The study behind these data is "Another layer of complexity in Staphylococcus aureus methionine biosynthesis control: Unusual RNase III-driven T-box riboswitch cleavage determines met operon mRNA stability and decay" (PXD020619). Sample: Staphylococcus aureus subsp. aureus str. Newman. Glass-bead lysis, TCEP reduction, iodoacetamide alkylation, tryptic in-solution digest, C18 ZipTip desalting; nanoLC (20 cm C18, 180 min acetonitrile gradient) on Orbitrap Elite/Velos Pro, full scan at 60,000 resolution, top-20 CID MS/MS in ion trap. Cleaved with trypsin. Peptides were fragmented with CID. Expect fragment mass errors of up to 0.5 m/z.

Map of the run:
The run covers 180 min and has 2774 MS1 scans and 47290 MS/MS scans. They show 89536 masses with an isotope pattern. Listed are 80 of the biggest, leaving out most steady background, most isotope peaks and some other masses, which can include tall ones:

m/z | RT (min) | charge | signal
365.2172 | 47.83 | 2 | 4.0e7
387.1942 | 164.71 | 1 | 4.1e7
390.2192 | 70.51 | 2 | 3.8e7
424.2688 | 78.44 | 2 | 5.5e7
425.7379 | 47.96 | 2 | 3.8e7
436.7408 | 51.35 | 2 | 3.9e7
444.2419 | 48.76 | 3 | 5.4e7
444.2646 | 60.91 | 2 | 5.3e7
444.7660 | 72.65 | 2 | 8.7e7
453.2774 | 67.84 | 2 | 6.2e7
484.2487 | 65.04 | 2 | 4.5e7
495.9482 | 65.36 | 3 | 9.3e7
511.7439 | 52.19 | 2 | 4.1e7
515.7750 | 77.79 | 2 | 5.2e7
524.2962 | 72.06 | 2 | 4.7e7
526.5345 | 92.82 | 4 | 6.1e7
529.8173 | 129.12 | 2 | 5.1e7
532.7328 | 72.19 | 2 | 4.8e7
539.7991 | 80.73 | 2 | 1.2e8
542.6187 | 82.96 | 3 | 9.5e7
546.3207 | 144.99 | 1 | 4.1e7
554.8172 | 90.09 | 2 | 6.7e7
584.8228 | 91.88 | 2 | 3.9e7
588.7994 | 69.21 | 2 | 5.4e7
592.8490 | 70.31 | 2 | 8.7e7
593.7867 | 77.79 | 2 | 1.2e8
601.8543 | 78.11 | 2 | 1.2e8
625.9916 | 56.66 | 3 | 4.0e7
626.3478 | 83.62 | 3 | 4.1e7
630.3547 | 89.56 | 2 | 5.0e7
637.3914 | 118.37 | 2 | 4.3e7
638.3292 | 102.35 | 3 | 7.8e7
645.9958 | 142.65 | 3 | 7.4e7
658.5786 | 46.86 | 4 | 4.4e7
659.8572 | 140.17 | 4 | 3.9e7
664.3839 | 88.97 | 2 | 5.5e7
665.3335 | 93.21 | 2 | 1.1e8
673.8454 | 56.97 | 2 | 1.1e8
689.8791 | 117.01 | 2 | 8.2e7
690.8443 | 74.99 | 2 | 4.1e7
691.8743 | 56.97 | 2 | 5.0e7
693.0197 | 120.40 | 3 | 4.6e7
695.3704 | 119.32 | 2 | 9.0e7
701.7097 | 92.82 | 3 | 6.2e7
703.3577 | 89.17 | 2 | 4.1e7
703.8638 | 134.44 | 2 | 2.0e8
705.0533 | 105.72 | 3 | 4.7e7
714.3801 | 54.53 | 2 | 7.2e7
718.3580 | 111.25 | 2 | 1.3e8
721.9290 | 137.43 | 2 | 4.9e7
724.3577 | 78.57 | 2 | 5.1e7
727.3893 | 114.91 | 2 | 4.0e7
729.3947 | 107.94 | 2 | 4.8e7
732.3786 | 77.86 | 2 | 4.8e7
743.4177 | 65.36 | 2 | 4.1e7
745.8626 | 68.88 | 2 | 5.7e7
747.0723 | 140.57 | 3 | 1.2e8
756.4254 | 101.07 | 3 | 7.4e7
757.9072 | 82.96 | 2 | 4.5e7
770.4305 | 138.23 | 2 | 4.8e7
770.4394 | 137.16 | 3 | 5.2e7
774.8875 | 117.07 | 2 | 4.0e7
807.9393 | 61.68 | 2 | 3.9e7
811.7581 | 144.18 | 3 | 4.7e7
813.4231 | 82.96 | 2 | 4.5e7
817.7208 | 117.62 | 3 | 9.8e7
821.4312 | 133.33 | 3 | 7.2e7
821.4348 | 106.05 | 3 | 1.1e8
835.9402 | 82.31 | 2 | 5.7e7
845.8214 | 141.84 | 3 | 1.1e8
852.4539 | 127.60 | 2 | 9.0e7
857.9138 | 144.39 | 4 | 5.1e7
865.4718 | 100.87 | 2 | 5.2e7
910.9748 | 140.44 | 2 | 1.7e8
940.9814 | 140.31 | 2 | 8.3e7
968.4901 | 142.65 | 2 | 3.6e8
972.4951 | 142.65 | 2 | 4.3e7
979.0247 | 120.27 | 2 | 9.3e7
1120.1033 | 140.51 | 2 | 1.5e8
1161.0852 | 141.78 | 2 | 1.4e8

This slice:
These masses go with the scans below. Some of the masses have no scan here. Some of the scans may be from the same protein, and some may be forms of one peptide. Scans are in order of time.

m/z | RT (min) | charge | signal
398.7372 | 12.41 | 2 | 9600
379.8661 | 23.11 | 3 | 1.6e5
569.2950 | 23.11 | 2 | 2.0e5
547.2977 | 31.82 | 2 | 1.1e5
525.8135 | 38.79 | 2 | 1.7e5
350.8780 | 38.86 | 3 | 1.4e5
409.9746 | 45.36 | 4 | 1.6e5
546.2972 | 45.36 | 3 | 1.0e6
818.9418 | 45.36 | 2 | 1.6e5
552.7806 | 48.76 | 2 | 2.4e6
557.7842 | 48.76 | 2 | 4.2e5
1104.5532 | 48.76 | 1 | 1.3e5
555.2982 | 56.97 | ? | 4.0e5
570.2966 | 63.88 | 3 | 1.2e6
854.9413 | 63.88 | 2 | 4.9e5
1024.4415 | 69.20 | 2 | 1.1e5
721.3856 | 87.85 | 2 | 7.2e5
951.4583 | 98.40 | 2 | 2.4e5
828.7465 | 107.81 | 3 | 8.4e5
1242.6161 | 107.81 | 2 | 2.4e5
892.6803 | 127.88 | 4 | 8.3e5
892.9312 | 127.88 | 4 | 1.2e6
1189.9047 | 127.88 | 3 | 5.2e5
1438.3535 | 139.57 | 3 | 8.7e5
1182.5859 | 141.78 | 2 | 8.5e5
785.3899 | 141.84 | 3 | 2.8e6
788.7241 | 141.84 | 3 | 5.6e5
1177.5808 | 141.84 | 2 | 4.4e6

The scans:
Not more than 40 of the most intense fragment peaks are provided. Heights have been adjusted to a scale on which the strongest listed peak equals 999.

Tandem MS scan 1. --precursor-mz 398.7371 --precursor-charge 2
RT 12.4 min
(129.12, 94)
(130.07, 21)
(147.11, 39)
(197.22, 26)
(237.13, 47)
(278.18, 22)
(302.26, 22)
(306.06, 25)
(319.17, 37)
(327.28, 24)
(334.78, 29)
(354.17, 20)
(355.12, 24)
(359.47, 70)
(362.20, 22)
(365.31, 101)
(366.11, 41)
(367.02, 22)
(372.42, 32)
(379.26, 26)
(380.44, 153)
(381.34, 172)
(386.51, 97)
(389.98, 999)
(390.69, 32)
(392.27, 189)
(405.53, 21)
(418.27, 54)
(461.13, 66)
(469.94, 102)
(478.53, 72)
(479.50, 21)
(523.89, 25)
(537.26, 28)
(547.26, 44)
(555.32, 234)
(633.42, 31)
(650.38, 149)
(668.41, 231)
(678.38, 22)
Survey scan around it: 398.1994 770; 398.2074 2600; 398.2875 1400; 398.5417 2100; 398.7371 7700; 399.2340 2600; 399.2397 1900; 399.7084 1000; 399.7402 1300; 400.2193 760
Annotated peaks: none
Peptide call: unknown

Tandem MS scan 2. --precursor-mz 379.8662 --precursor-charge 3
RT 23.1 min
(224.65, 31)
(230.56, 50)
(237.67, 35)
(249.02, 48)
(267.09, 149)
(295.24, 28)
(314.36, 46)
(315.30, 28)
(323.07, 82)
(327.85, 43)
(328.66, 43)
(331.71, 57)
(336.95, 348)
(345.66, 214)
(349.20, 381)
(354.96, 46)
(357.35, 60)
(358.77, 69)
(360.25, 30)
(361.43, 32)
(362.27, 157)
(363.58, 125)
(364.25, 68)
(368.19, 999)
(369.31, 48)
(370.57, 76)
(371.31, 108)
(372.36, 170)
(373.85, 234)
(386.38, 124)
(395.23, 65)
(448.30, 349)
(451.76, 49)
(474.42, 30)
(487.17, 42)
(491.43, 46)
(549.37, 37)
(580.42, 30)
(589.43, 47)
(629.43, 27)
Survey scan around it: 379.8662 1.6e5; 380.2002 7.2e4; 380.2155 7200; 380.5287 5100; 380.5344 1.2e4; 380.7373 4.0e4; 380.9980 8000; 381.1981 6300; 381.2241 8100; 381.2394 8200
Annotated peaks:
- 349.20: y3
- 448.30: y4
- 336.95: b6-H2O^2+
- 373.85: p-H2O^3+
- 345.66: b6^2+
- 386.38: b7-H2O^2+
- 589.43: b5
- 549.37: y5
Peptide call: FRGNNTVMAK - 0.99

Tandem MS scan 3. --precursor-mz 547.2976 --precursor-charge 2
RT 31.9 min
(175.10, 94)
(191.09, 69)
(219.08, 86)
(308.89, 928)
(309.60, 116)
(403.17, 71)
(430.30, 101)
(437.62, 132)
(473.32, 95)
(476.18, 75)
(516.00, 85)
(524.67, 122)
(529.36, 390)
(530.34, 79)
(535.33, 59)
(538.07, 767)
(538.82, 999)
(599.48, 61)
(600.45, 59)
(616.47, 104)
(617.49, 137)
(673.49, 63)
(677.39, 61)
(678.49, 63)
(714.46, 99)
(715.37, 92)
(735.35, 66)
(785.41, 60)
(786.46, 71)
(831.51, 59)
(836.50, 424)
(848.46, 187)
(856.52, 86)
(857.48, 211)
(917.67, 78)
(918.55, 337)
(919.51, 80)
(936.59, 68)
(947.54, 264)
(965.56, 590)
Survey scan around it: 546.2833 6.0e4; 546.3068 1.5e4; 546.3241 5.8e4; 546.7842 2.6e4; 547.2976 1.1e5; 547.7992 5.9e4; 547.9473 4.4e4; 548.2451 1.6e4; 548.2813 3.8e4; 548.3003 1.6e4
Annotated peaks:
- 538.07: p-H2O^2+
- 965.56: y8
- 836.50: y7
- 947.54: b8
- 848.46: b7
- 430.30: y4
- 403.17: b3-H2O
- 735.35: b6
- 673.49: y6
- 831.51: b7-NH3
- 535.33: b4
Peptide call: KEYNEALVK - 0.99

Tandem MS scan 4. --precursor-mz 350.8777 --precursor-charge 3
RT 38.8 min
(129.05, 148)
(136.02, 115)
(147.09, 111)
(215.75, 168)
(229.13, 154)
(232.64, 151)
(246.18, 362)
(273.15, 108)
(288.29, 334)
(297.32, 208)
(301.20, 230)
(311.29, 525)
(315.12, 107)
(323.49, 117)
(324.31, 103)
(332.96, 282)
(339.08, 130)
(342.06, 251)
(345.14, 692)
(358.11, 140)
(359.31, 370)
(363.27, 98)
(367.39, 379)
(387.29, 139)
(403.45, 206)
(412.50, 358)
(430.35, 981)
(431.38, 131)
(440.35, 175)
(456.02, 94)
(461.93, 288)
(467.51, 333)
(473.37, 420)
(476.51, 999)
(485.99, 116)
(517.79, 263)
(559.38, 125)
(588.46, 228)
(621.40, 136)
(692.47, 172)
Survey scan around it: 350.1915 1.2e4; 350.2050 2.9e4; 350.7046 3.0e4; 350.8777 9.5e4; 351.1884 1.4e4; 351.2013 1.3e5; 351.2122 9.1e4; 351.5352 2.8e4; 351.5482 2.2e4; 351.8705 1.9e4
Annotated peaks:
- 476.51: y8^2+
- 430.35: y4
- 345.14: p-H2O^3+
- 311.29: b5^2+
- 359.31: y3
- 246.18: y2
- 412.50: y7^2+
- 301.20: a3
- 403.45: b7^2+ or y7-H2O^2+
- 692.47: b6
- 215.75: y4^2+
- 229.13: y2-NH3
- 129.05: y1-H2O
- 621.40: b5
- 431.38: y4 13C
- 559.38: y5
- 136.02: Y immonium
- 147.09: y1
Peptide call: VKTYEAIVK - 0.99

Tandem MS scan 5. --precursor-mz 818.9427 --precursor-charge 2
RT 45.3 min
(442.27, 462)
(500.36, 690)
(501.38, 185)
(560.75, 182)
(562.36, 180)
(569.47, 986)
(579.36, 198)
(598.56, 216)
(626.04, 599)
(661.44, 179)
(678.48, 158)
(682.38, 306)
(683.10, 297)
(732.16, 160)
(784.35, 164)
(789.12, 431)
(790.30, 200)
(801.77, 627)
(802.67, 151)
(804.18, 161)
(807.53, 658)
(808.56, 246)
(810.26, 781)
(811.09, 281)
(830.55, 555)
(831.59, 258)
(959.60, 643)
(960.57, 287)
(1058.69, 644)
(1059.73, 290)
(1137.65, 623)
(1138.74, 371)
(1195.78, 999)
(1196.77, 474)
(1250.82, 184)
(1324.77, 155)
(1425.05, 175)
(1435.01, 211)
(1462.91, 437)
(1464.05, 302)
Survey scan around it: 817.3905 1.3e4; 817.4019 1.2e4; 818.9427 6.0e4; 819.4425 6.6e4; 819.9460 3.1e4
Annotated peaks:
- 1195.78: y10
- 569.47: b10^2+
- 810.26: p-H2O^2+
- 500.36: y4
- 807.53: b7
- 1058.69: y9
- 959.60: y8
- 1137.65: b10
- 626.04: b11^2+
- 830.55: y7
- 1196.77: y10 13C
- 442.27: b4
- 1462.91: b13
- 1138.74: b10 13C
- 1464.05: b13 13C
- 1059.73: y9 13C
- 960.57: y8 13C
- 831.59: y7 13C
- 808.56: b7 13C
- 598.56: y10^2+
- 579.36: b5
- 501.38: y4 13C
- 1250.82: b11
- 562.36: b5-NH3
- 661.44: b6-NH3
- 732.16: b13^2+
- 678.48: b6
- 1324.77: y11
Peptide call: GRVEHVESNEILVR - 0.99

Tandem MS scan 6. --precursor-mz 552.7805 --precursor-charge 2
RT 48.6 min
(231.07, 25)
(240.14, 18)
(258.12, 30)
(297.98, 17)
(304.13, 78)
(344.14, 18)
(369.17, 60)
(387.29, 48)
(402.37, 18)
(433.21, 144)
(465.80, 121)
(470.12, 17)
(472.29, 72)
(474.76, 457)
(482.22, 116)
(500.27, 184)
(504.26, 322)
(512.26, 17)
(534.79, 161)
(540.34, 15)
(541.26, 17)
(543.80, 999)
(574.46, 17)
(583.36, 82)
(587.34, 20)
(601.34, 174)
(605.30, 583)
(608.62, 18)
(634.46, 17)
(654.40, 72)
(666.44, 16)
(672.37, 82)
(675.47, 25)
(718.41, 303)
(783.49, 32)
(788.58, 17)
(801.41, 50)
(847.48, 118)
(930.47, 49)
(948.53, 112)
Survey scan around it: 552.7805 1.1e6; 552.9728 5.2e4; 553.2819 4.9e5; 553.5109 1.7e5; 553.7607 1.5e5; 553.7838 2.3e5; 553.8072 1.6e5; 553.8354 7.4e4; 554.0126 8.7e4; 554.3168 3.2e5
Annotated peaks:
- 543.80: p-H2O^2+
- 605.30: y5
- 474.76: y8^2+
- 504.26: y4
- 718.41: y6
- 500.27: b5
- 601.34: b6
- 433.21: y3
- 465.80: y8-H2O^2+
- 847.48: y7
- 482.22: b5-H2O
- 948.53: y8
- 672.37: b7
- 583.36: b6-H2O
- 304.13: y2
- 472.29: a5
- 654.40: b7-H2O
- 369.17: b4-H2O
- 801.41: b8
- 387.29: b4
- 783.49: b8-H2O
- 258.12: b3
- 587.34: y5-H2O
- 240.14: b3-H2O
Peptide call: GVTELTAEER - 0.99

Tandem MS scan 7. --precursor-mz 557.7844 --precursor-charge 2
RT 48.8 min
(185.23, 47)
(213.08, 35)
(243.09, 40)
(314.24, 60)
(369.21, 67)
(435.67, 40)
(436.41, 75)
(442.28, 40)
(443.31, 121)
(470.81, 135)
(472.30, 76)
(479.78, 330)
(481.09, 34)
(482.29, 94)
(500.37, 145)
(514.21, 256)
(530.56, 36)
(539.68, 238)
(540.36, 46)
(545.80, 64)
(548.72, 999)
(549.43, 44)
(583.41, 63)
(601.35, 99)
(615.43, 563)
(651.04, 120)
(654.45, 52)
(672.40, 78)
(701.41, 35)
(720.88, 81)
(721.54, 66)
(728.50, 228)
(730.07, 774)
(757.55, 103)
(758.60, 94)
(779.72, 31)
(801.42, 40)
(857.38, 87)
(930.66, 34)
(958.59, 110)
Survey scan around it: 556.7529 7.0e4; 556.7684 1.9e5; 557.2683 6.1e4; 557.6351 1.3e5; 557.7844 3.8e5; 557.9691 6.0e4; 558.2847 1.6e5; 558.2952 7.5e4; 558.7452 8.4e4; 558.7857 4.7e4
Compared with scan 6, the neutral mass is about 10.01 Da heavier. The peaks in common include that scan's b5, b6, b7 and b8. Moved by the same mass: that scan's y2 to 314.24, y3 to 443.31, y4 to 514.21, y5 to 615.43, y6 to 728.50.
Annotated peaks:
- 548.72: p-H2O^2+
- 615.43: y5
- 479.78: y8^2+
- 514.21: y4
- 728.50: y6
- 500.37: b5
- 470.81: y8-H2O^2+
- 443.31: y3
- 958.59: y8
- 601.35: b6
- 482.29: b5-H2O
- 857.38: y7
- 672.40: b7
- 472.30: a5
- 369.21: b4-H2O
- 583.41: b6-H2O
- 314.24: y2
- 654.45: b7-H2O
- 185.23: y1
- 801.42: b8
- 930.66: b9
Peptide call: GVTELTAEER[+10.0083] - 0.99

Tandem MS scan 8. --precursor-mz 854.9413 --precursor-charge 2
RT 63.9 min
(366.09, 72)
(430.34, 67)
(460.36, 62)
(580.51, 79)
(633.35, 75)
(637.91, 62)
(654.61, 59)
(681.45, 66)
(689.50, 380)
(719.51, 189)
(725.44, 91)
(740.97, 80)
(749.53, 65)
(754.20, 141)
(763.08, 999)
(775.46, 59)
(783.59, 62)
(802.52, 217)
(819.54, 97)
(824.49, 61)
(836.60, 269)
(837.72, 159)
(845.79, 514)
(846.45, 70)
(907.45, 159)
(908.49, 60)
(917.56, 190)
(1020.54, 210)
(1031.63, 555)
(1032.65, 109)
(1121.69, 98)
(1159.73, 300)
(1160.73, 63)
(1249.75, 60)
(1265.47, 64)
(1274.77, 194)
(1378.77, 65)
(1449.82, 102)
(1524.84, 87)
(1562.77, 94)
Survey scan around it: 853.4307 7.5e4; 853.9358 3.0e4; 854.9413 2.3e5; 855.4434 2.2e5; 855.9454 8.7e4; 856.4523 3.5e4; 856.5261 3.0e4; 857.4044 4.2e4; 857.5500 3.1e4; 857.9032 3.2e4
Annotated peaks:
- 763.08: y13^2+
- 1031.63: y9
- 845.79: p-H2O^2+
- 689.50: y6
- 1159.73: y10
- 802.52: y7
- 1020.54: b9
- 1274.77: y11
- 917.56: y8
- 719.51: y12^2+
- 907.45: b8
- 754.20: y13-H2O^2+
- 1032.65: y9 13C
- 1449.82: b13
- 1121.69: b10
- 819.54: y14^2+
- 1562.77: b14
- 725.44: b13^2+
- 1524.84: y13
- 580.51: y10^2+
- 1378.77: b12
- 1160.73: y10 13C
- 637.91: y11^2+
- 460.36: y4
- 908.49: b8 13C
- 1249.75: b11
- 775.46: b7-NH3
Peptide call: AISYDKNDITQEAIK - 0.99

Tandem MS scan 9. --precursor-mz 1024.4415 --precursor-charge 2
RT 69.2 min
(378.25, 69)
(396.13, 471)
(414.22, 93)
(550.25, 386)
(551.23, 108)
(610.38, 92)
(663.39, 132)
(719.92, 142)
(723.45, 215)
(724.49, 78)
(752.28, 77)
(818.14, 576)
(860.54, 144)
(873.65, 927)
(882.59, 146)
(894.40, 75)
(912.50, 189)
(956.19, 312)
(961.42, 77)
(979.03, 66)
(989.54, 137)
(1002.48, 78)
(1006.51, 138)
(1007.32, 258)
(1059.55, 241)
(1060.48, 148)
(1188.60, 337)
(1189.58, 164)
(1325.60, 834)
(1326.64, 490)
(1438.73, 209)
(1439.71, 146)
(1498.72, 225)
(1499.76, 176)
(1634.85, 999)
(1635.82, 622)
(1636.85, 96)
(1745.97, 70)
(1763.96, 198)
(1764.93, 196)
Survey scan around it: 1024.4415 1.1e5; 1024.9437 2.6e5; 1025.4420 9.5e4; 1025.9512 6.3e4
Annotated peaks:
- 1634.85: y13
- 873.65: y14-H2O^2+
- 1325.60: y10
- 1635.82: y13 13C
- 818.14: y13^2+
- 1326.64: y10 13C
- 550.25: y4
- 1188.60: y9
- 956.19: y15^2+
- 1059.55: y8
- 1498.72: b12
- 723.45: b6
- 1438.73: y11
- 1763.96: y14
- 1764.93: y14 13C
- 912.50: y7
- 1499.76: b12 13C
- 1189.58: y9 13C
- 1060.48: y8 13C
- 882.59: y14^2+
- 1439.71: y11 13C
- 860.54: b7
- 719.92: y11^2+
- 989.54: b8
- 663.39: y10^2+
- 551.23: y4 13C
- 414.22: b3
- 610.38: b5
- 724.49: b6 13C
- 752.28: y6
- 894.40: y7-H2O
- 1745.97: y14-H2O
Peptide call: HFEPVIHEFC[+57.0215]SDC[+57.0215]QSR - 0.99

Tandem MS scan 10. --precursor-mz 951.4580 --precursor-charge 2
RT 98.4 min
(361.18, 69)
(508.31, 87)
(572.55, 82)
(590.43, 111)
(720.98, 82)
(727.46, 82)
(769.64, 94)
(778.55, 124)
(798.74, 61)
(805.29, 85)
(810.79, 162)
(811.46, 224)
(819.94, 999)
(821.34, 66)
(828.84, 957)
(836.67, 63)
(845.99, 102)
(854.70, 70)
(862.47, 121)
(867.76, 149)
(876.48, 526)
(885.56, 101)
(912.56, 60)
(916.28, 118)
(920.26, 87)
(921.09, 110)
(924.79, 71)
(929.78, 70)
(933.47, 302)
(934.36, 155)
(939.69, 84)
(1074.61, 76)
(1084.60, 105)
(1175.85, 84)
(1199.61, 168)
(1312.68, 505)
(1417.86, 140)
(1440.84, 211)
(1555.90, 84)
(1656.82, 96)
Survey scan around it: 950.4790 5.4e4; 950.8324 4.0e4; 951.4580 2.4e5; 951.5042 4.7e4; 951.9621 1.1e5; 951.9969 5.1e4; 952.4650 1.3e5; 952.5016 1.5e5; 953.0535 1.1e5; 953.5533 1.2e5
Annotated peaks:
- 819.94: b14-H2O^2+
- 828.84: b14^2+
- 876.48: b15-H2O^2+
- 1312.68: b11
- 811.46: b7-NH3
- 1440.84: b12
- 1199.61: b10
- 1417.86: y12
- 778.55: b13^2+
- 590.43: y5
- 1084.60: b9
- 885.56: b15^2+
- 1656.82: b14
- 1175.85: y10
- 1555.90: b13
- 720.98: b12^2+
- 727.46: b6
- 1074.61: y9
Peptide call: [+26.0157]-TEDINQTKQDIQDTLN - 0.85

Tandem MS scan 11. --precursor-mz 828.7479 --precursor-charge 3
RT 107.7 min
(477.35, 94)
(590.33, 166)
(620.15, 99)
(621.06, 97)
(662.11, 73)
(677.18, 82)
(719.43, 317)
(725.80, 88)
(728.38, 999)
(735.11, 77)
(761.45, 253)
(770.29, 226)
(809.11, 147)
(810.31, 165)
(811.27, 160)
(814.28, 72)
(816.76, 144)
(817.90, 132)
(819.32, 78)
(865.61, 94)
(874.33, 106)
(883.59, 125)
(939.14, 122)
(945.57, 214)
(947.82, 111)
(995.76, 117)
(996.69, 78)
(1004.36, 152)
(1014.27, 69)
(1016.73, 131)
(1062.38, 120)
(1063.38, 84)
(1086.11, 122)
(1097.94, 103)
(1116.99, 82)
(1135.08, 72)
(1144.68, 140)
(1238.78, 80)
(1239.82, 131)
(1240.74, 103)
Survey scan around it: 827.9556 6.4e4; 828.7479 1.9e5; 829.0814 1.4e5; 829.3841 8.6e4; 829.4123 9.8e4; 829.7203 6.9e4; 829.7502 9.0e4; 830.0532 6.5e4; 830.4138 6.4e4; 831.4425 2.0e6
Annotated peaks:
- 719.43: y5
- 761.45: b14-H2O^2+
- 770.29: b14^2+
- 945.57: y7
- 590.33: y4
- 1144.68: y9
- 1016.73: y8
- 883.59: b16^2+
- 1086.11: b19^2+
- 939.14: b17-H2O^2+
- 995.76: b18-H2O^2+
- 477.35: y3
- 735.11: b13^2+
- 662.11: b12-H2O^2+
- 1135.08: y19^2+
- 1014.27: y17^2+
Peptide call: NTLEK[+8.0142]DGTENTEQALLEIYER[+10.0083] - 0.99

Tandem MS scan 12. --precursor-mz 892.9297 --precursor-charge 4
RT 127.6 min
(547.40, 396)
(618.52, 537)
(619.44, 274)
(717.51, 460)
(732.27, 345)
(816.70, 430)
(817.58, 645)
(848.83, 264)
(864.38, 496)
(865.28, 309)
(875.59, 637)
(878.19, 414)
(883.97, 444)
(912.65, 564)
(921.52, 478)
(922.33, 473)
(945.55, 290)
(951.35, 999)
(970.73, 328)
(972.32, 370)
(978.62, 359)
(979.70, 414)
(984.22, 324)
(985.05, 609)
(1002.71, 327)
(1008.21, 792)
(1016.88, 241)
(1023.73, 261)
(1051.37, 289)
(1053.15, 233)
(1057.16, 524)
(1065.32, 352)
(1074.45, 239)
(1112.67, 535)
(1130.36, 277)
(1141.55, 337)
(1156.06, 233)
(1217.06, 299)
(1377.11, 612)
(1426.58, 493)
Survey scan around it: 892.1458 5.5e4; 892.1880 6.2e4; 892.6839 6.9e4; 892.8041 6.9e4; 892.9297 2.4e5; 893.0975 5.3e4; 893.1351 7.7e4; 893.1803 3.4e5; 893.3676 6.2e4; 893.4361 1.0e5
Annotated peaks:
- 951.35: b25^3+
- 1377.11: b24^2+
- 618.52: y6
- 1112.67: b30^3+
- 864.38: y16^2+
- 1426.58: b25^2+
- 921.52: b16^2+
- 717.51: y7
- 816.70: y8
- 979.70: y9
- 547.40: y5
- 972.32: b17^2+
- 1065.32: b19^2+
- 945.55: b25-H2O^3+ or b25-NH3^3+
- 619.44: y6 13C
- 1074.45: b29^3+
Peptide call: KVDLDTHAITDQIDYLTADEEDSYVVAQANSK with an M+1 precursor - 0.55 / KVDLDTHAITDQ[+0.9840]IDYLTADEEDSYVVAQANSK - 0.20

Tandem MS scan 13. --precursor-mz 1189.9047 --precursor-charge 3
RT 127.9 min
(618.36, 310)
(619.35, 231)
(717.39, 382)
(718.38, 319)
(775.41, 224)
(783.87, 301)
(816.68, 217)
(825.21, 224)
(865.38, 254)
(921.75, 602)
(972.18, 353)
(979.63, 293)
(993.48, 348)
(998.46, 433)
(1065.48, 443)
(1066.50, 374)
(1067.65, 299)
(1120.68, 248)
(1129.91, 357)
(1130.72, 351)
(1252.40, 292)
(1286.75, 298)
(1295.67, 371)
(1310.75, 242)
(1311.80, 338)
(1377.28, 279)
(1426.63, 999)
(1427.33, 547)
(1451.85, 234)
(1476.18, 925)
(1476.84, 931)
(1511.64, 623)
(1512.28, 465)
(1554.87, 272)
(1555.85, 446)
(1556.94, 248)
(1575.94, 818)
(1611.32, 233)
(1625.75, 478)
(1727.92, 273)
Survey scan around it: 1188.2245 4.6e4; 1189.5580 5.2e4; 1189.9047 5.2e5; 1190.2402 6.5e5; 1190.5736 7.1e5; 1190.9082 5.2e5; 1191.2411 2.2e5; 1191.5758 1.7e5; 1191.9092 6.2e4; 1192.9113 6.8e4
Annotated peaks:
- 1426.63: b25^2+
- 1476.18: b26^2+
- 1511.64: b27^2+
- 921.75: b16^2+
- 1625.75: y15
- 1065.48: b19^2+
- 998.46: b18-H2O^2+
- 717.39: y7
- 1129.91: b20^2+
- 972.18: b17^2+
- 993.48: b9
- 618.36: y6
- 783.87: b14^2+
- 979.63: y9
- 1554.87: y14
- 865.38: b15^2+
- 1120.68: b20-H2O^2+
- 1310.75: y12
Peptide call: KVDLDTHAITDQIDYLTADEEDSYVVAQANSK - 0.90

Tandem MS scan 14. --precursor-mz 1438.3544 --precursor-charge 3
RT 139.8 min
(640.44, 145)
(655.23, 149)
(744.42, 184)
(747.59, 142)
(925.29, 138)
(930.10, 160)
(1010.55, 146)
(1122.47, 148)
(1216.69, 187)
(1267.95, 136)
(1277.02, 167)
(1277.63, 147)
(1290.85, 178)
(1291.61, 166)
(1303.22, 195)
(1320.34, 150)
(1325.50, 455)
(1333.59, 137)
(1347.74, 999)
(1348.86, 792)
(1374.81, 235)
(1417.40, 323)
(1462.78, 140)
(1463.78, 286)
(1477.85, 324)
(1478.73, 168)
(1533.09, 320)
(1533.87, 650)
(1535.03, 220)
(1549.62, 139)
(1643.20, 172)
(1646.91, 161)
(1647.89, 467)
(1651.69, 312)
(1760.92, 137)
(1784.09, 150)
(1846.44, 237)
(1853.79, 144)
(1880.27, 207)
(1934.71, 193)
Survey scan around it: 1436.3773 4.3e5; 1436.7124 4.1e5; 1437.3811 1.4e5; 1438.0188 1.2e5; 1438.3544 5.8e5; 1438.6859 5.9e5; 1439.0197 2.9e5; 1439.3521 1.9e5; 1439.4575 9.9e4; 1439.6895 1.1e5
Annotated peaks:
- 1347.74: y13
- 1348.86: y13 13C
- 1533.87: y15
- 1647.89: b15
- 1477.85: b13
- 1535.03: y15 13C
- 1290.85: y12
- 1478.73: b13 13C
- 1277.02: b23^2+
- 1646.91: y16
- 1853.79: y34^2+
- 1462.78: y14
- 1333.59: y25^2+ or b24^2+
Peptide call: SNSGTC[+57.0215]YNQRPIVAVGDVVEYNEILADGPSMELGEMALGR with an M+1 precursor - 0.45 / SNSGTC[+57.0215]YNQRPIVAVGDVVEYN[+0.9840]EILADGPSMELGEMALGR - 0.05

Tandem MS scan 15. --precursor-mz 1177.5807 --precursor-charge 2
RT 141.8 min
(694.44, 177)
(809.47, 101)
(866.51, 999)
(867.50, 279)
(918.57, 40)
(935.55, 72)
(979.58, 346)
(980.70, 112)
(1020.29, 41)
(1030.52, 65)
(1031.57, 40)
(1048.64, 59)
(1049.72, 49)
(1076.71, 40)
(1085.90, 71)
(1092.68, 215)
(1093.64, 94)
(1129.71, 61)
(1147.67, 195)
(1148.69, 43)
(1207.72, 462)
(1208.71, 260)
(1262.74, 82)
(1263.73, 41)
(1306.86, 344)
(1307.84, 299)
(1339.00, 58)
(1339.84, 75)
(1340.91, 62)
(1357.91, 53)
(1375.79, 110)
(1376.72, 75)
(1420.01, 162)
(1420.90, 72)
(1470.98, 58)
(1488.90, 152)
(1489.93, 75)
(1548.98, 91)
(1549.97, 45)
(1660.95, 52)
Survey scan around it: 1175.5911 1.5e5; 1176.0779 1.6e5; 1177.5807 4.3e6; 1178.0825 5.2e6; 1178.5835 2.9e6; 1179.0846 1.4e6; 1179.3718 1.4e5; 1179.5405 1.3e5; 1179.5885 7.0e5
Annotated peaks:
- 866.51: y7
- 1207.72: y10
- 979.58: y8
- 1306.86: y11
- 1307.84: y11 13C
- 867.50: y7 13C
- 1208.71: y10 13C
- 1092.68: y9
- 1147.67: b11
- 694.44: y5
- 1420.01: y12
- 1488.90: b14
- 980.70: y8 13C
- 1375.79: b13
- 809.47: y6
- 1093.64: y9 13C
- 1548.98: y13
- 1262.74: b12
- 1489.93: b14 13C
- 1376.72: b13 13C
- 935.55: b9
- 1420.90: y12 13C
- 1085.90: y19^2+
- 1030.52: b10-H2O
- 1129.71: b11-H2O
- 1048.64: b10
- 1470.98: b14-H2O
- 1357.91: b13-H2O
- 1660.95: b16
- 1049.72: b10 13C
- 1549.97: y13 13C
- 1148.69: b11 13C
- 1263.73: b12 13C
- 918.57: b9-NH3
- 1076.71: y19-H2O^2+
Peptide call: ALGFSSDQEIVDLLGDNEYLR - 0.99

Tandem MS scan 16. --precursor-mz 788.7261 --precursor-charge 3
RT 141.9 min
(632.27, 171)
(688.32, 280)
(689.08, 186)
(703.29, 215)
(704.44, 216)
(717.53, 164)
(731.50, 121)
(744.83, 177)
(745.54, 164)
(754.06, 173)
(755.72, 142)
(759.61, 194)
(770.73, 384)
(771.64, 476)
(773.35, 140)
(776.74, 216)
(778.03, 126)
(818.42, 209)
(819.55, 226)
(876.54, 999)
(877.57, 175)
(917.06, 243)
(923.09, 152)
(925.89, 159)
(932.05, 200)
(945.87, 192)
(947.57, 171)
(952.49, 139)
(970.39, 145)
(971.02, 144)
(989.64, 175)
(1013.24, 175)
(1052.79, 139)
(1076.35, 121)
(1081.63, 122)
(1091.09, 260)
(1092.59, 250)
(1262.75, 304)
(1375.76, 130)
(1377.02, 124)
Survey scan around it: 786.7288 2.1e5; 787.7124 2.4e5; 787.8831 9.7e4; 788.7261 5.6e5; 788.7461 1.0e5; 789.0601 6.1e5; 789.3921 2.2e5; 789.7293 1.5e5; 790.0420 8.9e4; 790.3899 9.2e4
Relative to scan 15, the neutral mass is about 10.01 Da heavier. The peaks in common include scan 15's b12 and b13. Shifted by that mass: that scan's y5 to 704.44, y6 to 819.55, y7 to 876.54, y8 to 989.64.
Annotated peaks:
- 876.54: y7
- 1262.75: b12
- 819.55: y6
- 704.44: y5
- 877.57: y7 13C
- 989.64: y8
- 632.27: b12^2+
- 952.49: b18^2+
- 1375.76: b13
- 1081.63: b20-H2O^2+ or y19-H2O^2+
Peptide call: ALGFSSDQEIVDLLGDNEYLR[+10.0083] - 0.90

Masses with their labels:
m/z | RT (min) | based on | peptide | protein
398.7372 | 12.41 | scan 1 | unlabelled | -
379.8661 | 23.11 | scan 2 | FRGNNTVMAK | rpoB
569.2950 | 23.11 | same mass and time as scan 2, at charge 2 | FRGNNTVMAK | rpoB
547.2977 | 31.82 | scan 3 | KEYNEALVK | hisS
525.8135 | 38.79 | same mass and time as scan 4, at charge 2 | VKTYEAIVK | rpoB
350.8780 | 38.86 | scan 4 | VKTYEAIVK | rpoB
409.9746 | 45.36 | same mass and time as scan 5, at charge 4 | GRVEHVESNEILVR | rpoB
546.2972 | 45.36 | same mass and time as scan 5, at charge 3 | GRVEHVESNEILVR | rpoB
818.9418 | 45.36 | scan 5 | GRVEHVESNEILVR | rpoB
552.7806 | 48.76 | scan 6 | GVTELTAEER | rpoB
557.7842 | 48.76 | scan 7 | GVTELTAEER[+10.0083] | rpoB
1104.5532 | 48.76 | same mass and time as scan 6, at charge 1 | GVTELTAEER | rpoB
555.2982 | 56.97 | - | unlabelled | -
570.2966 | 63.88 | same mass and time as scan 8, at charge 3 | AISYDKNDITQEAIK | Uncharacterized protein (A0A0H3KCT4)
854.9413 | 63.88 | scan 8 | AISYDKNDITQEAIK | Uncharacterized protein (A0A0H3KCT4)
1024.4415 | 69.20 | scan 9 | HFEPVIHEFC[+57.0215]SDC[+57.0215]QSR | hisS
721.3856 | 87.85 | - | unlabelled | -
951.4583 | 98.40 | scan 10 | [+26.0157]-TEDINQTKQDIQDTLN | Uncharacterized protein (A0A380EGC0)
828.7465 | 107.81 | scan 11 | NTLEK[+8.0142]DGTENTEQALLEIYER[+10.0083] | rpoB
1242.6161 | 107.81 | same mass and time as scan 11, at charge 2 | NTLEK[+8.0142]DGTENTEQALLEIYER[+10.0083] | rpoB
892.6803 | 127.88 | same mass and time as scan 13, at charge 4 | KVDLDTHAITDQIDYLTADEEDSYVVAQANSK | rpoB
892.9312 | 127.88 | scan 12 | KVDLDTHAITDQIDYLTADEEDSYVVAQANSK with an M+1 precursor (uncertain) | rpoB, if the peptide is right
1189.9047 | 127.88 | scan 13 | KVDLDTHAITDQIDYLTADEEDSYVVAQANSK | rpoB
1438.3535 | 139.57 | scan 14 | SNSGTC[+57.0215]YNQRPIVAVGDVVEYNEILADGPSMELGEMALGR with an M+1 precursor (only a guess) | rpoB, if the peptide is right
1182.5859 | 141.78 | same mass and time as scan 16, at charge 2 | ALGFSSDQEIVDLLGDNEYLR[+10.0083] | rpoB
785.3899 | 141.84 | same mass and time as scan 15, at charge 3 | ALGFSSDQEIVDLLGDNEYLR | rpoB
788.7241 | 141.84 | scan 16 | ALGFSSDQEIVDLLGDNEYLR[+10.0083] | rpoB
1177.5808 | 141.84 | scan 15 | ALGFSSDQEIVDLLGDNEYLR | rpoB

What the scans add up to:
- Scans 2, 4, 5, 6, 7, 11, 13, 15 and 16: 7 peptides of DNA-directed RNA polymerase subunit beta (rpoB, A6QEJ4). These scans cover residues 198-239, 548-579, 595-604, 679-692, 849-858 and 1107-1115 of its 1183 residues. Scans 12 and 14 may belong here too.
- Scans 3 and 9: 2 peptides of Histidine--tRNA ligase (hisS, A6QHH3). These scans cover residues 173-197 of its 420 residues.